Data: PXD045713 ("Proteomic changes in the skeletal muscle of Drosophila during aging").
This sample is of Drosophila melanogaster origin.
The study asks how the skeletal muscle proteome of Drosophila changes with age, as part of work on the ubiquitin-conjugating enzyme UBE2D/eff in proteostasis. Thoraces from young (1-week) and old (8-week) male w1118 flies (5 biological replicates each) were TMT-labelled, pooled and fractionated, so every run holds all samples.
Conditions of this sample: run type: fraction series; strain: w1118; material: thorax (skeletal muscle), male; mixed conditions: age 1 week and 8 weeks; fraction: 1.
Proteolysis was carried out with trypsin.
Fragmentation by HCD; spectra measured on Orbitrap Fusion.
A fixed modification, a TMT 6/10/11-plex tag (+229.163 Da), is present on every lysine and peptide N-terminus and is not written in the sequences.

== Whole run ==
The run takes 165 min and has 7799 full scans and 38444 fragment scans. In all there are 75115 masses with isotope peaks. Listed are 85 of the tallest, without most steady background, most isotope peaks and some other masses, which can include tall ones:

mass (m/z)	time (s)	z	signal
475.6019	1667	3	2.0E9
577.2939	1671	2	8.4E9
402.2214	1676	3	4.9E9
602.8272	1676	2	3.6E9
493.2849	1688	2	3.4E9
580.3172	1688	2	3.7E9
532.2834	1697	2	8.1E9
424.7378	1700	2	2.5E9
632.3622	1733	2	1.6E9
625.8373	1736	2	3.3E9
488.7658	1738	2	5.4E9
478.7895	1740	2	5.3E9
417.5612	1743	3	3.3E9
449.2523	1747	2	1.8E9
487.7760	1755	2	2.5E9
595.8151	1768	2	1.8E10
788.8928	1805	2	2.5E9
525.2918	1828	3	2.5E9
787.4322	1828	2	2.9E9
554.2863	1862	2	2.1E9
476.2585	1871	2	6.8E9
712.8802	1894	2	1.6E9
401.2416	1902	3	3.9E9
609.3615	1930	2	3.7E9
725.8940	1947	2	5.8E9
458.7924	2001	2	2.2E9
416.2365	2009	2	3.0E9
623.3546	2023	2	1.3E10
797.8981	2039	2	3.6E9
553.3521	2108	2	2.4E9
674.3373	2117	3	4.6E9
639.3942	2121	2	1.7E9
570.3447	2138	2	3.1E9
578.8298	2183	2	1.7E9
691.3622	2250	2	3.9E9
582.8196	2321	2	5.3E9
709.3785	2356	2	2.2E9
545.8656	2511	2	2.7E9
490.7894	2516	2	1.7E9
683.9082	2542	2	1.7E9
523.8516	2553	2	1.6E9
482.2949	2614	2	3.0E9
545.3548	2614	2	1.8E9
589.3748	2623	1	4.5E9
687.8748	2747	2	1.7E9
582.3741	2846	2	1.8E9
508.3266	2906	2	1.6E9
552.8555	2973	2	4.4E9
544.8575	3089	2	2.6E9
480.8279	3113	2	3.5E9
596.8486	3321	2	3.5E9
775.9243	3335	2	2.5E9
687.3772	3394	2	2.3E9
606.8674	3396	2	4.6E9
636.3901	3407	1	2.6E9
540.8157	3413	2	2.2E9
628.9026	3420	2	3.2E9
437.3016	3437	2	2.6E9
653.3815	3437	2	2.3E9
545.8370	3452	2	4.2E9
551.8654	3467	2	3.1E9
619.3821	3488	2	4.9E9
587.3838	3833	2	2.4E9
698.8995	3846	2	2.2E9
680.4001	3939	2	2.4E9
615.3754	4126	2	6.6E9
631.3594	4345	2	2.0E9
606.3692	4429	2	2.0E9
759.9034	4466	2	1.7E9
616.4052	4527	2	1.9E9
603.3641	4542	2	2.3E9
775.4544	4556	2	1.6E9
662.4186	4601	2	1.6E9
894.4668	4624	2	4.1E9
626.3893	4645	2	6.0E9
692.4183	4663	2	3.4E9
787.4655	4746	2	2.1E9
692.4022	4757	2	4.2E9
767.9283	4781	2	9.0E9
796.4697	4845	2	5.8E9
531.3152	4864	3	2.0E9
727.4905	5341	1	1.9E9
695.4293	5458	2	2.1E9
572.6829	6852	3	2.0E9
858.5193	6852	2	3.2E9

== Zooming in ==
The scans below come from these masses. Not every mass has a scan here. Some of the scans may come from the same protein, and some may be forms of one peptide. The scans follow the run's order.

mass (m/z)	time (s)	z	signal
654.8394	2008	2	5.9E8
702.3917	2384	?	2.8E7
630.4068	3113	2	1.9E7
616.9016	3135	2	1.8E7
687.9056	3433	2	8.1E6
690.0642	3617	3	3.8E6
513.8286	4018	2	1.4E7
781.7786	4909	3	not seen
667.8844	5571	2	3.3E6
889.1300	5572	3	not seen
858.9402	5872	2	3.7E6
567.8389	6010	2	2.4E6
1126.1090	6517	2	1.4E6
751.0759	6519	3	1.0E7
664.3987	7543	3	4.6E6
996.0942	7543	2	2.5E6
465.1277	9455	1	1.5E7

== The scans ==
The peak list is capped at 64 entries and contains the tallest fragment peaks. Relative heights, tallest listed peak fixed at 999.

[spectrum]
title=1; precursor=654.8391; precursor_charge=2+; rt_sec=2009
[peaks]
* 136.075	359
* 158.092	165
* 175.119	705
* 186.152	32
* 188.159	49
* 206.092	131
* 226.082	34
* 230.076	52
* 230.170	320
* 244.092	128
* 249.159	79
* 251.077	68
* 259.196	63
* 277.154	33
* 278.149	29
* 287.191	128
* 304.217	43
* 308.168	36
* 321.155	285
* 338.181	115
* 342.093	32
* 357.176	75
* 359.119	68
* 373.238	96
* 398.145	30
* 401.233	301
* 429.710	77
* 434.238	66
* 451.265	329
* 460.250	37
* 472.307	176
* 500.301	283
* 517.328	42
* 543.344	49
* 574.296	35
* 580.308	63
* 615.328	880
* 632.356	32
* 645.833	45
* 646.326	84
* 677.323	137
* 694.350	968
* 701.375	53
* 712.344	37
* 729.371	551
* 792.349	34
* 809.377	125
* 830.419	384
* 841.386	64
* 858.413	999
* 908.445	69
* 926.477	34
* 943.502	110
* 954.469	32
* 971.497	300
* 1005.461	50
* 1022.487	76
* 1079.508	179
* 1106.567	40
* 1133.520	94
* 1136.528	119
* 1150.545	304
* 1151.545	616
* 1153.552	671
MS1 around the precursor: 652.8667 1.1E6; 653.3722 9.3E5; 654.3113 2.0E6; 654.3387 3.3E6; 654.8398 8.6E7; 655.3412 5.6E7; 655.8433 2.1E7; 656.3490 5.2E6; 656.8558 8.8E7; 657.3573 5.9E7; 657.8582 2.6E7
Candidates, best first:
1. GNVDNELYR: 99%
Source protein: Integrin alpha-PS2 (if, P12080)
Peak assignments:
imm. Y 136.075
y1-NH3+ 158.092
y1+ 175.119
internal NE-H2O 226.082
internal DN 230.076
intact tag 230.170
internal NE 244.092
internal LY-CO 249.159
a1+ 259.196
internal LY 277.154
b1+ 287.191
y2-NH3+ 321.155
y2+ 338.181
internal NEL 357.176
internal DNE 359.119
a2+ 373.238
b2+ 401.233
y3-NH3+ 434.238
y3+ 451.265
a3+ 472.307
b3+ 500.301
y4+ 580.308
b4+ 615.328
parent-H2O++ 645.833
parent-NH3++ 646.326
y5-NH3+ 677.323
y5+ 694.350
a5+ 701.375
b5-NH3+ 712.344
b5+ 729.371
y6-NH3+ 792.349
y6+ 809.377
a6+ 830.419
b6-NH3+ 841.386
b6+ 858.413
y7+ 908.445
a7+ 943.502
b7-NH3+ 954.469
b7+ 971.497
y8-NH3+ 1005.461
y8+ 1022.487

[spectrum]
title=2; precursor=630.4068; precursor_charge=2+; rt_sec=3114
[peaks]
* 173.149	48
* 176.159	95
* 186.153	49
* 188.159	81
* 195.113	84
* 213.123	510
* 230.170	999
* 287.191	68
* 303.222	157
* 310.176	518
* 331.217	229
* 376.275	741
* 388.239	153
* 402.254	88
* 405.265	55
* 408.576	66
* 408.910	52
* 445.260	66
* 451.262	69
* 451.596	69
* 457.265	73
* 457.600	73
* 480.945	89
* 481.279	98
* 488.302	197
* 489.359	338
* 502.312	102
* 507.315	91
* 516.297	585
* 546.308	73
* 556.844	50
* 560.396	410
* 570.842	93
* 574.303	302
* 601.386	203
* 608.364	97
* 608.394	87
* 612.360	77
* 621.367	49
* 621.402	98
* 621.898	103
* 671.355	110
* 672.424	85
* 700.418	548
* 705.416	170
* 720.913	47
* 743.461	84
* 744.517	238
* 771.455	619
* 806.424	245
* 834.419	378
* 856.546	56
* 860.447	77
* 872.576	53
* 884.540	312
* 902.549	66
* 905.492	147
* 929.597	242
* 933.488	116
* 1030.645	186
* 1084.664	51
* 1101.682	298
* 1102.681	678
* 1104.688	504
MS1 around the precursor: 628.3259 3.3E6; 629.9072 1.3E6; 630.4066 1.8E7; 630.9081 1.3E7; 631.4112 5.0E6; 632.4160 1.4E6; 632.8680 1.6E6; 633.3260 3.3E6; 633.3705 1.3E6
Candidates, best first:
1. TGQLAAIK: 75%
Source protein: non-specific serine/threonine protein kinase (msn, Q9W002), if the peptide is right
Peak assignments:
intact tag 230.170
a1+ 303.222
b1+ 331.217
y1+ 376.275
b2+ 388.239
a3+ 488.302
y2+ 489.359
b3+ 516.297
y3+ 560.396
b4-NH3+ 612.360
parent-H2O++ 621.402
parent-NH3++ 621.898
a5+ 672.424
b5+ 700.418
a6+ 743.461
y5+ 744.517
b6+ 771.455
a7+ 856.546
y6+ 872.576
b7+ 884.540
y7+ 929.597

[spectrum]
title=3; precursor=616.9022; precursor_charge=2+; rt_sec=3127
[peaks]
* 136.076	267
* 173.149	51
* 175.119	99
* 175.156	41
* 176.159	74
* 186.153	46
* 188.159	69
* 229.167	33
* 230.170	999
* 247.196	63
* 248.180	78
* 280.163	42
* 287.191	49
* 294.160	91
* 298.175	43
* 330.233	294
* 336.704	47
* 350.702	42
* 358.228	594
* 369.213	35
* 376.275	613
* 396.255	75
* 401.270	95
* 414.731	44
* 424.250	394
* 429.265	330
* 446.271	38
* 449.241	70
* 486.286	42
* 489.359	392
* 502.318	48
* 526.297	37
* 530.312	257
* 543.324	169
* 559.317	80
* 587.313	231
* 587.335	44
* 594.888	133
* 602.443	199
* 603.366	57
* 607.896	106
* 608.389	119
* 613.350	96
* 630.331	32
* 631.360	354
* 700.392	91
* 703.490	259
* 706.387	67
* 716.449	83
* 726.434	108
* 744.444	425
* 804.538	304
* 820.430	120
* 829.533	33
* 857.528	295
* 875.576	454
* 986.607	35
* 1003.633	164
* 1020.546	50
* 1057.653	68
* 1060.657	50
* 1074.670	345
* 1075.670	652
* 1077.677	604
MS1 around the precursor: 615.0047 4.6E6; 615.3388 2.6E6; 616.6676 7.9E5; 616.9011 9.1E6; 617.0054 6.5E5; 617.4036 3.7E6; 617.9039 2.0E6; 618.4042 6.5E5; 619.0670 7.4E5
Candidates, best first:
1. QATTLLK: 99%
Source protein: 1-phosphatidylinositol 4,5-bisphosphate phosphodiesterase classes I and II (Plc21C, P25455)
Peak assignments:
intact tag 230.170
a1+ 330.233
b1+ 358.228
y1+ 376.275
a2+ 401.270
b2+ 429.265
y2+ 489.359
a3+ 502.318
b3+ 530.312
y3+ 602.443
a4+ 603.366
parent-H2O++ 607.896
parent-NH3++ 608.389
b4-H2O+ 613.350
b4+ 631.360
y4+ 703.490
a5+ 716.449
b5-H2O+ 726.434
b5+ 744.444
y5+ 804.538
a6+ 829.533
b6+ 857.528
y6+ 875.576

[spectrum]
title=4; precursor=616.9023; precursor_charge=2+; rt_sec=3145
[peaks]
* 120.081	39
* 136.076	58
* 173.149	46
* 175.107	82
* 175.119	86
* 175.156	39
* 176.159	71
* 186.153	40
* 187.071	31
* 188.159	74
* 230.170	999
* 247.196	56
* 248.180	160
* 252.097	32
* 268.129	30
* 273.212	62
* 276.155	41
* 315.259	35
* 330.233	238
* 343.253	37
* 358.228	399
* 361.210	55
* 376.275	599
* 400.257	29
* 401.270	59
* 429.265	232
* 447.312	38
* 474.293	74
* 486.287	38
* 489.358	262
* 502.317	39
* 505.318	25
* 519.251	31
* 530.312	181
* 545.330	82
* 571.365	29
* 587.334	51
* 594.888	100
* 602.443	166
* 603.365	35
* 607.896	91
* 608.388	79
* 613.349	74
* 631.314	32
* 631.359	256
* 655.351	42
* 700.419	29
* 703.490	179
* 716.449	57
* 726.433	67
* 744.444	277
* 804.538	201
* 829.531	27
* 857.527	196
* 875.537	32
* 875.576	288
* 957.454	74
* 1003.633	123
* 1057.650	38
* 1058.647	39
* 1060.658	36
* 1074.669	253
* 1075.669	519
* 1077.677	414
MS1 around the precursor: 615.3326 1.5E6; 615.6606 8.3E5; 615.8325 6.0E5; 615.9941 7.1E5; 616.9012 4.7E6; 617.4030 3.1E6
The same precursor as scan 3 and at about the same time. Recurring here: that scan's b5+, b6+, y1+, y2+, y3+, y4+, y5+ and y6+.
Candidates, best first:
1. QATTLLK: 99%
Source protein: 1-phosphatidylinositol 4,5-bisphosphate phosphodiesterase classes I and II (Plc21C, P25455)
Peak assignments:
intact tag 230.170
a1+ 330.233
b1+ 358.228
y1+ 376.275
a2+ 401.270
b2+ 429.265
y2+ 489.358
a3+ 502.317
b3+ 530.312
y3+ 602.443
a4+ 603.365
parent-H2O++ 607.896
parent-NH3++ 608.388
b4-H2O+ 613.349
b4+ 631.359
y4+ 703.490
a5+ 716.449
b5-H2O+ 726.433
b5+ 744.444
y5+ 804.538
a6+ 829.531
b6+ 857.527
y6+ 875.576

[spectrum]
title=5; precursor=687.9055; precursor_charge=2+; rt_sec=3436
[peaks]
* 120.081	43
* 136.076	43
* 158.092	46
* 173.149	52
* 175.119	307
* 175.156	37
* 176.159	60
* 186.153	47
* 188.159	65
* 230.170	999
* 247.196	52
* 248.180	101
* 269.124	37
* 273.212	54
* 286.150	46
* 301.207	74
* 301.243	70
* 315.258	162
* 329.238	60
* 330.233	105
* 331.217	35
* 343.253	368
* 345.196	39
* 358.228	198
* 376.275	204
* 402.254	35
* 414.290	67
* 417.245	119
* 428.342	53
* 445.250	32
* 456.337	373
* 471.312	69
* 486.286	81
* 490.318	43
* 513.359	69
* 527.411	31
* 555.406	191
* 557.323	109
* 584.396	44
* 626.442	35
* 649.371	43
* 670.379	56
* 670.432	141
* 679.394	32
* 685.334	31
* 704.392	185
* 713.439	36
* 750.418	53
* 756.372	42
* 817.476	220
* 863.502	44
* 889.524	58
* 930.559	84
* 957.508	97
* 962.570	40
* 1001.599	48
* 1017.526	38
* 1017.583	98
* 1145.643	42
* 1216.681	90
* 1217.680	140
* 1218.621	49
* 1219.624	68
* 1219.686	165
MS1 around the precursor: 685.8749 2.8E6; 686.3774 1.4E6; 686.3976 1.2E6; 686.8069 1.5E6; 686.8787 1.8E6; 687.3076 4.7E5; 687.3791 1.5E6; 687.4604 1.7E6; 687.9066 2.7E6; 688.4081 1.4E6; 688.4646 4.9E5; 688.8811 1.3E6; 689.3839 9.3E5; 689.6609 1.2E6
Candidates, best first:
1. QQAFLIAAQR: 99%
Source protein: Protein tramtrack, beta isoform (ttk, P17789)
Peak assignments:
imm. F 120.081
y1-NH3+ 158.092
y1+ 175.119
intact tag 230.170
y2-NH3+ 286.150
a1+ 330.233
b1+ 358.228
y4+ 445.250
b2+ 486.286
b3+ 557.323
parent-NH3++ 679.394
b4+ 704.392
b5+ 817.476
y8+ 889.524
b6+ 930.559
b7+ 1001.599
y9+ 1017.583
Probably co-isolated: QLIEEDELR (2+, m/z 687.38): y3+ 417.245, b2+ 471.312, b3+ 584.396, b4+ 713.439, b6+ 957.508

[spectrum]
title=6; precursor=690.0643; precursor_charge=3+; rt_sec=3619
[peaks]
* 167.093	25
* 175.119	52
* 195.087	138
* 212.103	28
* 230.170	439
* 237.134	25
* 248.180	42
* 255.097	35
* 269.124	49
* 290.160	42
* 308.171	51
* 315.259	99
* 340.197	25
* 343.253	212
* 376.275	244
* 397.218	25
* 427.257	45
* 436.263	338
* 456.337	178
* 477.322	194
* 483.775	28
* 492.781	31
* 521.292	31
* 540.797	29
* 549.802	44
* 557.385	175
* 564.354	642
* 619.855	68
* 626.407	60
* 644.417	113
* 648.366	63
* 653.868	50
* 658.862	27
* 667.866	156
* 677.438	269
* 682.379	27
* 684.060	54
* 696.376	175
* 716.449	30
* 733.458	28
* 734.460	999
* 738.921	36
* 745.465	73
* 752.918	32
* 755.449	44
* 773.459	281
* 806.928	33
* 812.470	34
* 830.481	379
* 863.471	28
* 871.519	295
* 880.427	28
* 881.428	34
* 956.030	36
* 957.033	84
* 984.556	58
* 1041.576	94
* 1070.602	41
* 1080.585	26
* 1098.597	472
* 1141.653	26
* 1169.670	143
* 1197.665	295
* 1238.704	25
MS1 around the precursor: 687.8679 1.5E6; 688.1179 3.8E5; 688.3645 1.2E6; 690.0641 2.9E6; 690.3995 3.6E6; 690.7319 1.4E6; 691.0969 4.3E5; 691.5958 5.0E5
Candidates, best first:
1. LLTSEGPGGGVHGISTK: 99%
Source protein: Multifunctional protein r (r, P05990)
Peak assignments:
internal HG-CO 167.093
internal HG 195.087
internal GPG 212.103
intact tag 230.170
internal VH 237.134
internal GPGG 269.124
internal HGI 308.171
a1+ 315.259
b1+ 343.253
y1+ 376.275
y6-H2O++ 427.257
y6++ 436.263
b2+ 456.337
y2+ 477.322
b3+ 557.385
y3+ 564.354
y11++ 619.855
b4-H2O+ 626.407
b4+ 644.417
y12++ 648.366
b12-H2O++ 658.862
b12++ 667.866
y4+ 677.438
parent-H2O+++ 684.060
b13++ 696.376
y5-H2O+ 716.449
y5+ 734.460
a5+ 745.465
b14++ 752.918
b5-H2O+ 755.449
b5+ 773.459
y15++ 806.928
b6-H2O+ 812.470
b6+ 830.481
y16++ 863.471
y6+ 871.519
b8+ 984.556
b9+ 1041.576
a10+ 1070.602
b10-H2O+ 1080.585
b10+ 1098.597
y10+ 1141.653
a11+ 1169.670
b11+ 1197.665
y11+ 1238.704

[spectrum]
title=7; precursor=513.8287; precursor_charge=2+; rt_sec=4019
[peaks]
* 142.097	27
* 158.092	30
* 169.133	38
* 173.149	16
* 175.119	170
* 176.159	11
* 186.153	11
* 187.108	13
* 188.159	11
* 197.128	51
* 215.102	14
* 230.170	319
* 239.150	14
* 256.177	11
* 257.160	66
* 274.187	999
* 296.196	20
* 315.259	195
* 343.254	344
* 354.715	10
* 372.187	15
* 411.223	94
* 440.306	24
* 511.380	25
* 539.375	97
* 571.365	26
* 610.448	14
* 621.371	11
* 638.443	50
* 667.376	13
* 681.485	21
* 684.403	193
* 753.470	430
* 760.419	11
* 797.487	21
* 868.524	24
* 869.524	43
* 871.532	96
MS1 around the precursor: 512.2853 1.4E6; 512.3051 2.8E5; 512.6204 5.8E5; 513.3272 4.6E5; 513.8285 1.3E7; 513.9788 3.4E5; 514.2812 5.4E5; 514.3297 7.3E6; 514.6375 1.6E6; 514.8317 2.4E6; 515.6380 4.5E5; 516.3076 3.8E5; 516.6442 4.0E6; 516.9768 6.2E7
Candidates, best first:
1. LPVVDVR: 85%
Source protein: Large ribosomal subunit protein uL23m (mRpL23, Q9W021)
Peak assignments:
y1-NH3+ 158.092
internal PV-CO 169.133
y1+ 175.119
internal VD-CO 187.108
internal PV 197.128
internal VD 215.102
intact tag 230.170
y2-H2O+ 256.177
y2-NH3+ 257.160
y2+ 274.187
internal PVV 296.196
a1+ 315.259
b1+ 343.254
y3-NH3+ 372.187
internal PVVD 411.223
b2+ 440.306
a3+ 511.380
b3+ 539.375
a4+ 610.448
b4+ 638.443
y6-NH3+ 667.376
y6+ 684.403
b5+ 753.470

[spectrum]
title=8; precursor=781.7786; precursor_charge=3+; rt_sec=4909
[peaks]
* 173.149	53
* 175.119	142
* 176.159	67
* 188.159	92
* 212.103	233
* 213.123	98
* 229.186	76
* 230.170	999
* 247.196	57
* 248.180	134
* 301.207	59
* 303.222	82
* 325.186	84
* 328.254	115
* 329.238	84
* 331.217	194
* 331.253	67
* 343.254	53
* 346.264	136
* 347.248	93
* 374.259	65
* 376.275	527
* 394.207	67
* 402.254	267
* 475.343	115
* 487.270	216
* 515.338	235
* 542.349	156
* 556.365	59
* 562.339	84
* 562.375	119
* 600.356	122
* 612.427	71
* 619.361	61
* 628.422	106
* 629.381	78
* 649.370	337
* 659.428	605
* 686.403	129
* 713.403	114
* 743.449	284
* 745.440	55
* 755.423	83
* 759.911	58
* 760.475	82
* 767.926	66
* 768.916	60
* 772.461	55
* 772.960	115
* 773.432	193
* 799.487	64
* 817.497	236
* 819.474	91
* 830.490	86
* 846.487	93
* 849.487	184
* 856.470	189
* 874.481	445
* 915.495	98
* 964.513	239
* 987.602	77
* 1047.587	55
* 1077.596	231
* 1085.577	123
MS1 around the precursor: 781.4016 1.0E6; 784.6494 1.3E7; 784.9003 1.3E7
Candidates, best first:
1. AAGLSGSTPNLSAGLGTPSVK: 99%
Source protein: Protein tramtrack, beta isoform (ttk, P17789)
Peak assignments:
intact tag 230.170
b1+ 301.207
internal PNL 325.186
y1+ 376.275
y2+ 475.343
b4+ 542.349
y3+ 562.375
b5+ 629.381
y4+ 659.428
b6+ 686.403
y5-NH3+ 743.449
a7+ 745.440
b7-H2O+ 755.423
y5+ 760.475
b7+ 773.432
y6-H2O+ 799.487
y6+ 817.497
a8+ 846.487
b8-H2O+ 856.470
b8+ 874.481
y8+ 987.602
b10+ 1085.577

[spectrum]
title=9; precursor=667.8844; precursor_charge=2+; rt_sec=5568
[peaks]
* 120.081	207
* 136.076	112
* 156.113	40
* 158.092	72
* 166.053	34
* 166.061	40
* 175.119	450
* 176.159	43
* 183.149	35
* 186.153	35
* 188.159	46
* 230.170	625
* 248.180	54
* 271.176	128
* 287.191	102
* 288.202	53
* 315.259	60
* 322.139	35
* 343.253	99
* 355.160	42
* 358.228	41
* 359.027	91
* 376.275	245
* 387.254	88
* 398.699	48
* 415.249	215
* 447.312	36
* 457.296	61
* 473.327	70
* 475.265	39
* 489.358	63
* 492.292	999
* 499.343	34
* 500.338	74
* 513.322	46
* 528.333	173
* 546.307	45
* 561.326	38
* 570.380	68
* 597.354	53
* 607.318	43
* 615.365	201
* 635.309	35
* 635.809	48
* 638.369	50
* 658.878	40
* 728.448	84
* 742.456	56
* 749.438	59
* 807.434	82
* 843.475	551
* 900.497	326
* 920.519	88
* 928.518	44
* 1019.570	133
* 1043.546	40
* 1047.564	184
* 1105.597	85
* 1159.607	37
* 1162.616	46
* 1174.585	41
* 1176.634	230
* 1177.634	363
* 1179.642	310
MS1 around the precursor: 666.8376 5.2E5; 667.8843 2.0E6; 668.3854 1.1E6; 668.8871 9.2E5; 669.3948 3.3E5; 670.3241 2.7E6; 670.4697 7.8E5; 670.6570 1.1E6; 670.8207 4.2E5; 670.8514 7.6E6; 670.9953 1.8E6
Candidates, best first:
1. GQLSLDGFLR: 99%
Source protein: 1-phosphatidylinositol 4,5-bisphosphate phosphodiesterase classes I and II (Plc21C, P25455)
Peak assignments:
imm. F 120.081
y1-NH3+ 158.092
y1+ 175.119
intact tag 230.170
y2-NH3+ 271.176
b1+ 287.191
y2+ 288.202
a2+ 387.254
b2+ 415.249
y4-NH3+ 475.265
y4+ 492.292
a3+ 500.338
b3+ 528.333
b4-H2O+ 597.354
y5+ 607.318
b4+ 615.365
parent-H2O++ 658.878
b5+ 728.448
y7+ 807.434
b6+ 843.475
b7+ 900.497
y8+ 920.519
a8+ 1019.570
b8+ 1047.564

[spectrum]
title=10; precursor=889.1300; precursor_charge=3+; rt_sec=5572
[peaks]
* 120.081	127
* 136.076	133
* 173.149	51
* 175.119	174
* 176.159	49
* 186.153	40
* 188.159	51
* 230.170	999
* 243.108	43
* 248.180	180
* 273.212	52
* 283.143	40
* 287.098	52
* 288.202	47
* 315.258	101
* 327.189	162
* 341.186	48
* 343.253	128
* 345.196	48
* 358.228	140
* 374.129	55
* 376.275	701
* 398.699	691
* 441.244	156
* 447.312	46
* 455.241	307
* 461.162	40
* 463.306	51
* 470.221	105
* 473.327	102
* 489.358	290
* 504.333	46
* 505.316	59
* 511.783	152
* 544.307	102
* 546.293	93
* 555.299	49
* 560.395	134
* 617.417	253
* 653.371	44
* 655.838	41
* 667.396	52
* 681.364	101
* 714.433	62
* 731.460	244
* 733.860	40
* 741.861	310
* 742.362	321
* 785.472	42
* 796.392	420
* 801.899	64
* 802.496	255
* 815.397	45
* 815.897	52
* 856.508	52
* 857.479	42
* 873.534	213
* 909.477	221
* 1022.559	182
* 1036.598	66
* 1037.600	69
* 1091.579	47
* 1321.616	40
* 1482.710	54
Candidates, best first:
1. QWHDILSSGGGDFYAANGALK: 99%
Source protein: GH25853p (Dmel\CG10132, Q9VIU8)
Peak assignments:
imm. F 120.081
imm. Y 136.076
intact tag 230.170
internal ANG 243.108
internal GGGD 287.098
b3++ 341.186
b1+ 358.228
y1+ 376.275
b4++ 398.699
b5++ 455.241
y2+ 489.358
b6++ 511.783
b2+ 544.307
b7-H2O++ 546.293
b7++ 555.299
y3+ 560.395
y4+ 617.417
a3+ 653.371
b10++ 655.838
b3+ 681.364
y5-NH3+ 714.433
y5+ 731.460
b12++ 741.861
b12++ M+1 742.362
y6-NH3+ 785.472
b4+ 796.392
y6+ 802.496
b13++ 815.397
b13++ M+1 815.897
y7-NH3+ 856.508
y7+ 873.534
b5+ 909.477
b6+ 1022.559
y8+ 1036.598
y8+ M+1 1037.600
b7-H2O+ 1091.579
b12+ 1482.710

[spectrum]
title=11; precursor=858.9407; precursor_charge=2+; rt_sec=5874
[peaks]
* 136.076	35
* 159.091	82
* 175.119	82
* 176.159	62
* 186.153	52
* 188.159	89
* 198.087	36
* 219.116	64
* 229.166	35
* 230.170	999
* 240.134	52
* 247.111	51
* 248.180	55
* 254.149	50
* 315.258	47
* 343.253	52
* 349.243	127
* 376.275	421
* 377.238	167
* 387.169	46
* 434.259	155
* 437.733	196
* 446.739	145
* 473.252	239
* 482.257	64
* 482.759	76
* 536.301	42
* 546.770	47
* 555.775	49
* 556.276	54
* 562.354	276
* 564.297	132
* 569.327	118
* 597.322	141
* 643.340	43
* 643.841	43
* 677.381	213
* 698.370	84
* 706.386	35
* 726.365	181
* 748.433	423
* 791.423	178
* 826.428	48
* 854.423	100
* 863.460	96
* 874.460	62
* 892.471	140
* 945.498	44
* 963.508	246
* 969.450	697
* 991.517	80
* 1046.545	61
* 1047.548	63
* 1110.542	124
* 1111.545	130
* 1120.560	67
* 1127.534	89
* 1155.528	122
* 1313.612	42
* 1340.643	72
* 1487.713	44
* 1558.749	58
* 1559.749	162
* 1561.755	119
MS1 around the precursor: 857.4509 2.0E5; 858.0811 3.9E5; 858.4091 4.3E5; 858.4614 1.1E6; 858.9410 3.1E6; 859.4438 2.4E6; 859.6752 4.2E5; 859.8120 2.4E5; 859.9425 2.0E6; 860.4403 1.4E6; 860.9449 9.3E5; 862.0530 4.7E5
Candidates, best first:
1. FGYEQDWWK: 99%
Source protein: 2-hydroxyacyl-CoA lyase (Hacl, Q7K3B7)
Peak assignments:
imm. Y 136.076
imm. W 159.091
intact tag 230.170
a1+ 349.243
y1+ 376.275
b1+ 377.238
b2+ 434.259
y2+ 562.354
a3+ 569.327
b3+ 597.322
a4+ 698.370
b4+ 726.365
y3+ 748.433
a5+ 826.428
b5+ 854.423
y4+ 863.460
b6+ 969.450
y5+ 991.517
y6+ 1120.560
a7+ 1127.534
b7+ 1155.528
y8+ 1340.643

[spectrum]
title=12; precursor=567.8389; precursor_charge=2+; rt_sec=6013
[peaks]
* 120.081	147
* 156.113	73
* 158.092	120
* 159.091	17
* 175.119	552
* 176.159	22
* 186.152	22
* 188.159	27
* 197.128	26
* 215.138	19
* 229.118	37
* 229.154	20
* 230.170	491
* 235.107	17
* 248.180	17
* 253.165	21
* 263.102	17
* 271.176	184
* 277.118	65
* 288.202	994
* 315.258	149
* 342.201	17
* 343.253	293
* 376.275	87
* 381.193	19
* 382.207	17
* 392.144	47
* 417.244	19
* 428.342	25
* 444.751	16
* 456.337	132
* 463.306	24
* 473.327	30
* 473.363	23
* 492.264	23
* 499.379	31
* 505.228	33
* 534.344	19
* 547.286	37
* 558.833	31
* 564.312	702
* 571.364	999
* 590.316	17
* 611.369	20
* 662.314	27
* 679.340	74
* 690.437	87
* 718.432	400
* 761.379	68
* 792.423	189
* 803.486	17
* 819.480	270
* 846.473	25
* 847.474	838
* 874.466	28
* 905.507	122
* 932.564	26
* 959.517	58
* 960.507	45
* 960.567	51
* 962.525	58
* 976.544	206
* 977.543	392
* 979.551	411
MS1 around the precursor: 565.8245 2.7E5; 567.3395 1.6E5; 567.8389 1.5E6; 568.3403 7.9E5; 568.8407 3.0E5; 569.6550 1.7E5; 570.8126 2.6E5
Candidates, best first:
1. LLDFEIR: 99%
Source protein: Hyperkinetic, isoform F (Hk, M9NEC7)
Peak assignments:
imm. F 120.081
y1-NH3+ 158.092
y1+ 175.119
internal LD 229.118
intact tag 230.170
internal DF-CO 235.107
internal DF 263.102
y2-NH3+ 271.176
internal FE 277.118
y2+ 288.202
a1+ 315.258
b1+ 343.253
internal DFE 392.144
y3+ 417.244
a2+ 428.342
b2+ 456.337
internal LDFE 505.228
y4-NH3+ 547.286
parent-H2O++ 558.833
y4+ 564.312
b3+ 571.364
y5-NH3+ 662.314
y5+ 679.340
a4+ 690.437
b4+ 718.432
y6+ 792.423
a5+ 819.480
b5+ 847.474
a6+ 932.564
b6+ 960.567

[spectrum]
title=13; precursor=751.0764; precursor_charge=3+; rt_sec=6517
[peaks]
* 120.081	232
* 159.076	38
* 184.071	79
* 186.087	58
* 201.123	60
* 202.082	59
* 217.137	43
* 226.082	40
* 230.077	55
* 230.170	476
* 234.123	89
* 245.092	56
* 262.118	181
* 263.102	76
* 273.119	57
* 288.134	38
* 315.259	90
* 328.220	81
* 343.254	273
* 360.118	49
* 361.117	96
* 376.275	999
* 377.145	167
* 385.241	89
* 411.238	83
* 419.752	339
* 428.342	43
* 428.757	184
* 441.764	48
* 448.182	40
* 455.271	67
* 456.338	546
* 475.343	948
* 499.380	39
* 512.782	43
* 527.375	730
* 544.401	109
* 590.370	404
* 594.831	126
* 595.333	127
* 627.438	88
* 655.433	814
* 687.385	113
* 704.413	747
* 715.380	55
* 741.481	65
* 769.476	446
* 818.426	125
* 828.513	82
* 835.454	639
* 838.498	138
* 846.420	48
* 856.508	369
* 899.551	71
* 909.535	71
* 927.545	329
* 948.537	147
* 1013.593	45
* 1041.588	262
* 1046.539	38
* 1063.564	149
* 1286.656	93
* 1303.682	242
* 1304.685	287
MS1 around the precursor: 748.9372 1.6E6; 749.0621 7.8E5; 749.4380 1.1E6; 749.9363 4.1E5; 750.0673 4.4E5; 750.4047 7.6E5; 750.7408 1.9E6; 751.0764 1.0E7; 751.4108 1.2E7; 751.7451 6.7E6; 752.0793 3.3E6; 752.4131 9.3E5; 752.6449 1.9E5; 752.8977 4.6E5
Candidates, best first:
1. LLAQNSANFDIMNDVK: 99%
Source protein: GH25853p (Dmel\CG10132, Q9VIU8)
Peak assignments:
imm. F 120.081
internal SA 159.076
internal NS-H2O 184.071
internal AN 186.087
internal NS 202.082
internal ND 230.077
intact tag 230.170
internal NF-CO 234.123
internal NF 262.118
internal FD 263.102
internal NSA 273.119
a1+ 315.259
b1+ 343.254
internal MND 361.117
y1+ 376.275
internal NFD 377.145
a2+ 428.342
internal ANFD 448.182
b2+ 456.338
y2+ 475.343
a3+ 499.380
b3+ 527.375
y3+ 590.370
a4+ 627.438
b4+ 655.433
y4-NH3+ 687.385
y4+ 704.413
a5+ 741.481
b5+ 769.476
y5-NH3+ 818.426
a6+ 828.513
y5+ 835.454
b6-H2O+ 838.498
b6+ 856.508
a7+ 899.551
b7-H2O+ 909.535
b7+ 927.545
y6+ 948.537
a8+ 1013.593
b8+ 1041.588
y7-NH3+ 1046.539
y7+ 1063.564
b10-NH3+ 1286.656
b10+ 1303.682
b10+ M+1 1304.685

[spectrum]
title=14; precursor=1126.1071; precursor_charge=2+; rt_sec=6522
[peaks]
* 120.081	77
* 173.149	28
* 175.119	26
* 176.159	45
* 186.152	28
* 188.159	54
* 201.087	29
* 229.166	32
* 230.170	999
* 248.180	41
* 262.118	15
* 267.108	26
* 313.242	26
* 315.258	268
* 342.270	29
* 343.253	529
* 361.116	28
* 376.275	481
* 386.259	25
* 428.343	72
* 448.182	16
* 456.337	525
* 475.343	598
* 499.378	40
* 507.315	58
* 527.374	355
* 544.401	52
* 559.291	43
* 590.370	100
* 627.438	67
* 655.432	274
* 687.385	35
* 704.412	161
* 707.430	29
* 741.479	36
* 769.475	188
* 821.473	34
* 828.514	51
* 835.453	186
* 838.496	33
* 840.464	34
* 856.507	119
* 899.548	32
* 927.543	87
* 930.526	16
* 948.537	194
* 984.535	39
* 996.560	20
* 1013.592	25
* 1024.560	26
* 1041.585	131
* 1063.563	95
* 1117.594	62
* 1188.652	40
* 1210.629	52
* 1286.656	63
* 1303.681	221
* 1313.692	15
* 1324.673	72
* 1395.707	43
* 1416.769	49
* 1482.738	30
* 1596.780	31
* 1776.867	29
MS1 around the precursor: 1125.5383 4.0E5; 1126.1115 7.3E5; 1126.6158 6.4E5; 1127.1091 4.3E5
Same neutral mass as scan 13, at another charge and at about the same time. Shared peaks include that scan's b10+, y1+, y2+, y3+, y4+, y5+, y6+ and y7+.
Candidates, best first:
1. LLAQNSANFDIMNDVK: 99%
Source protein: GH25853p (Dmel\CG10132, Q9VIU8)
Peak assignments:
imm. F 120.081
intact tag 230.170
internal NF 262.118
a1+ 315.258
b1+ 343.253
internal MND 361.116
y1+ 376.275
a2+ 428.343
internal ANFD 448.182
b2+ 456.337
y2+ 475.343
a3+ 499.378
b3+ 527.374
y3+ 590.370
a4+ 627.438
b4+ 655.432
y4-NH3+ 687.385
y4+ 704.412
a5+ 741.479
b5+ 769.475
a6+ 828.514
y5+ 835.453
b6-H2O+ 838.496
b6+ 856.507
a7+ 899.548
b7+ 927.543
y6-H2O+ 930.526
y6+ 948.537
a8+ 1013.592
b8-NH3+ 1024.560
b8+ 1041.585
y7+ 1063.563
parent-NH3++ 1117.594
b9+ 1188.652
y8+ 1210.629
b10-NH3+ 1286.656
b10+ 1303.681
y9+ 1324.673
y10+ 1395.707
b11+ 1416.769
y11+ 1482.738
y12+ 1596.780
b14+ 1776.867

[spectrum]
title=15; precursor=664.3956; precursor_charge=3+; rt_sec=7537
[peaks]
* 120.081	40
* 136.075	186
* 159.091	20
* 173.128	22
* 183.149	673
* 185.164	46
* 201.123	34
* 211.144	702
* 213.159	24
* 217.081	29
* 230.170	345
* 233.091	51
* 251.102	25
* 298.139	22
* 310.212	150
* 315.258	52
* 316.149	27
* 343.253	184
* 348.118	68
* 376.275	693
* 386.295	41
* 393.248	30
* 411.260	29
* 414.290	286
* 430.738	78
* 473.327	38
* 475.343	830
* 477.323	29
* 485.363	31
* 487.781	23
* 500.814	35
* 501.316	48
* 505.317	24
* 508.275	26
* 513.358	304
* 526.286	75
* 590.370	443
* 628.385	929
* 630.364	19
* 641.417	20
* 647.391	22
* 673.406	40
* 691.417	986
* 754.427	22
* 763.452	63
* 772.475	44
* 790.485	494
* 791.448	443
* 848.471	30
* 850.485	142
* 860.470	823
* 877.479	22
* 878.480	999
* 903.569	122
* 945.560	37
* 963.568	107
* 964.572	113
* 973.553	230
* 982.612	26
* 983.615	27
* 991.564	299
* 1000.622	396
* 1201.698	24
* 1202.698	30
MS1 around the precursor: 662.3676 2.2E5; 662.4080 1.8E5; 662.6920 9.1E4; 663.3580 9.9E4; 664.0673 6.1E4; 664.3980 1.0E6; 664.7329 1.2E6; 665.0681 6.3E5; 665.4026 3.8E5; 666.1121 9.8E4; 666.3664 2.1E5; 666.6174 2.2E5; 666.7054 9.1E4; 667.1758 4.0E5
Candidates, best first:
1. LAVDYSIPLVTDVK: 99%
Source protein: Multifunctional protein r (r, P05990)
Peak assignments:
imm. Y 136.075
internal SI-CO 173.128
internal IP-CO 183.149
internal LV-CO 185.164
internal SI 201.123
internal IP 211.144
internal LV 213.159
internal TD 217.081
intact tag 230.170
internal YS-H2O 233.091
internal YS 251.102
internal VTD-H2O 298.139
internal PLV 310.212
a1+ 315.258
internal VTD 316.149
b1+ 343.253
y1+ 376.275
a2+ 386.295
internal SIPL 411.260
b2+ 414.290
y2+ 475.343
a3+ 485.363
y7++ 500.814
b3+ 513.358
internal PLVTD 526.286
y3+ 590.370
b4+ 628.385
y4-H2O+ 673.406
y4+ 691.417
a5+ 763.452
y5-H2O+ 772.475
y5+ 790.485
b5+ 791.448
a6+ 850.485
b6-H2O+ 860.470
b6+ 878.480
y6+ 903.569
a7+ 963.568
a7+ M+1 964.572
b7-H2O+ 973.553
y7-H2O+ 982.612
y7-H2O+ M+1 983.615
b7+ 991.564
y7+ 1000.622
b9+ 1201.698
b9+ M+1 1202.698

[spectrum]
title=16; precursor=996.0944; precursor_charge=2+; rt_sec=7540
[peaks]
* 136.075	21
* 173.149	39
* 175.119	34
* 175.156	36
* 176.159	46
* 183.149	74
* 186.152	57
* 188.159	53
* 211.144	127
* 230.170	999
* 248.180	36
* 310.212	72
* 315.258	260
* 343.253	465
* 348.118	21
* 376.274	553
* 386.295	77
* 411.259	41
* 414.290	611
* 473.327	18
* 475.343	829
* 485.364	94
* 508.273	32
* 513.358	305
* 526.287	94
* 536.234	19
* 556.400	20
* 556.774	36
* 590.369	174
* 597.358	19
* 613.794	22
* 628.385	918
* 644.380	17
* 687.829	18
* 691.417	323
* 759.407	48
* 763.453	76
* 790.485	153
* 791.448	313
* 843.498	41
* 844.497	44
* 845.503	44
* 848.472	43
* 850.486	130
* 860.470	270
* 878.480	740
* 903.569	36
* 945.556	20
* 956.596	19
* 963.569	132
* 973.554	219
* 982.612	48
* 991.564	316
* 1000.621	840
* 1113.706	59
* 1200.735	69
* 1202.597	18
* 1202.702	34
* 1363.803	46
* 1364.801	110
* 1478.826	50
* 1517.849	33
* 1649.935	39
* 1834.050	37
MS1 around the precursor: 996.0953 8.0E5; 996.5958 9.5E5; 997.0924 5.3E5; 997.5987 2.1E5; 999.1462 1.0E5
The same neutral mass as scan 15, in a different charge state and at about the same time. Shared peaks include scan 15's b7+, y1+, y2+, y3+, y4+, y5+, y6+ and y7+.
Candidates, best first:
1. LAVDYSIPLVTDVK: 99%
Source protein: Multifunctional protein r (r, P05990)
Peak assignments:
imm. Y 136.075
internal IP-CO 183.149
internal IP 211.144
intact tag 230.170
internal PLV 310.212
a1+ 315.258
b1+ 343.253
y1+ 376.274
a2+ 386.295
internal SIPL 411.259
b2+ 414.290
y2+ 475.343
a3+ 485.364
b3+ 513.358
internal PLVTD 526.287
y3+ 590.369
b4+ 628.385
y4+ 691.417
a5+ 763.453
y5+ 790.485
b5+ 791.448
a6+ 850.486
b6-H2O+ 860.470
b6+ 878.480
y6+ 903.569
a7+ 963.569
b7-H2O+ 973.554
y7-H2O+ 982.612
b7+ 991.564
y7+ 1000.621
y8+ 1113.706
y9+ 1200.735
y10+ 1363.803
y11+ 1478.826

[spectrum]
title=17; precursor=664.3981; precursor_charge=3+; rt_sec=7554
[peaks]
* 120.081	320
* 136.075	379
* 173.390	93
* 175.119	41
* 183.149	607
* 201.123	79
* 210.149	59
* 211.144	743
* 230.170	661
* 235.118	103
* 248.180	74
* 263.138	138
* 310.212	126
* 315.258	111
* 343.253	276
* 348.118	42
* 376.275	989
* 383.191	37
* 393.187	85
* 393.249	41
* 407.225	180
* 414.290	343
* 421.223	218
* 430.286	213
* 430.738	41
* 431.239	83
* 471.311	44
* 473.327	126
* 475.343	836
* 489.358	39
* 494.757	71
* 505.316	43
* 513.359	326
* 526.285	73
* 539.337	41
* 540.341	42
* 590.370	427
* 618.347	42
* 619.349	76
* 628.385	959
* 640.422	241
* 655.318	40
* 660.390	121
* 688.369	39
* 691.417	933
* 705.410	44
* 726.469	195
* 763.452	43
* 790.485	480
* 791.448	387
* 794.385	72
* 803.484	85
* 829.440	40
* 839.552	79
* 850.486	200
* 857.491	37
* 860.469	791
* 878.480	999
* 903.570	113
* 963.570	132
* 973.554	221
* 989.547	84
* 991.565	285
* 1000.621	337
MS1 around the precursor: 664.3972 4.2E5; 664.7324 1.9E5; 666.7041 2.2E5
The same neutral mass as scan 16, at another charge and at about the same time. Shared peaks include that scan's b7+, y1+, y2+, y3+, y4+, y5+, y6+ and y7+.
Candidates, best first:
1. LAVDYSIPLVTDVK: 99%
Source protein: Multifunctional protein r (r, P05990)
Peak assignments:
imm. Y 136.075
internal IP-CO 183.149
internal SI 201.123
internal IP 211.144
intact tag 230.170
internal PLV 310.212
a1+ 315.258
b1+ 343.253
y1+ 376.275
b2+ 414.290
y2+ 475.343
b3+ 513.359
internal PLVTD 526.285
y3+ 590.370
b4+ 628.385
y4+ 691.417
a5+ 763.452
y5+ 790.485
b5+ 791.448
a6+ 850.486
b6-H2O+ 860.469
b6+ 878.480
y6+ 903.570
a7+ 963.570
b7-H2O+ 973.554
b7+ 991.565
y7+ 1000.621

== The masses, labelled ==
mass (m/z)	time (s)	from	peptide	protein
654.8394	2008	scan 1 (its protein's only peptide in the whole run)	GNVDNELYR	if (rests on one peptide)
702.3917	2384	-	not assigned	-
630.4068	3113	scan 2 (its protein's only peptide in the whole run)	TGQLAAIK (uncertain)	msn, if the peptide is right (rests on one peptide)
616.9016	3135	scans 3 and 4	QATTLLK	Plc21C
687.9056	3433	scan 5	QQAFLIAAQR	ttk
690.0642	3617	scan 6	LLTSEGPGGGVHGISTK	r
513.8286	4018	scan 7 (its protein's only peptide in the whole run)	LPVVDVR	mRpL23 (rests on one peptide)
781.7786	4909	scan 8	AAGLSGSTPNLSAGLGTPSVK	ttk
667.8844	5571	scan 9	GQLSLDGFLR	Plc21C
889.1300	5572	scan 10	QWHDILSSGGGDFYAANGALK	GH25853p (Q9VIU8)
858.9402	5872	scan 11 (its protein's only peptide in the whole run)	FGYEQDWWK	Hacl (rests on one peptide)
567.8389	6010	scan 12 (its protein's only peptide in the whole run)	LLDFEIR	Hyperkinetic, isoform F (M9NEC7) (rests on one peptide)
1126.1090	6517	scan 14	LLAQNSANFDIMNDVK	GH25853p (Q9VIU8)
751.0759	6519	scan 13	LLAQNSANFDIMNDVK	GH25853p (Q9VIU8)
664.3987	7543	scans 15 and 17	LAVDYSIPLVTDVK	r
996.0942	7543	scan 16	LAVDYSIPLVTDVK	r
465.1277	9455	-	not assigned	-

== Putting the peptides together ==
- Scans 3, 4 and 9: 2 peptides of 1-phosphatidylinositol 4,5-bisphosphate phosphodiesterase classes I and II (Plc21C, P25455). These scans cover residues 290-299 and 633-639 of its 1318 residues.
- Scans 5 and 8: 2 peptides of Protein tramtrack, beta isoform (ttk, P17789). These scans cover residues 345-354 and 458-478 of its 643 residues.
- Scans 6, 15, 16 and 17: 2 peptides of Multifunctional protein r (r, P05990). These scans cover residues 1433-1446 and 1853-1869 of its 2224 residues.
- Scans 10, 13 and 14: 2 peptides of GH25853p (Dmel\CG10132, Q9VIU8). These scans cover residues 455-470 and 646-666 of its 1361 residues.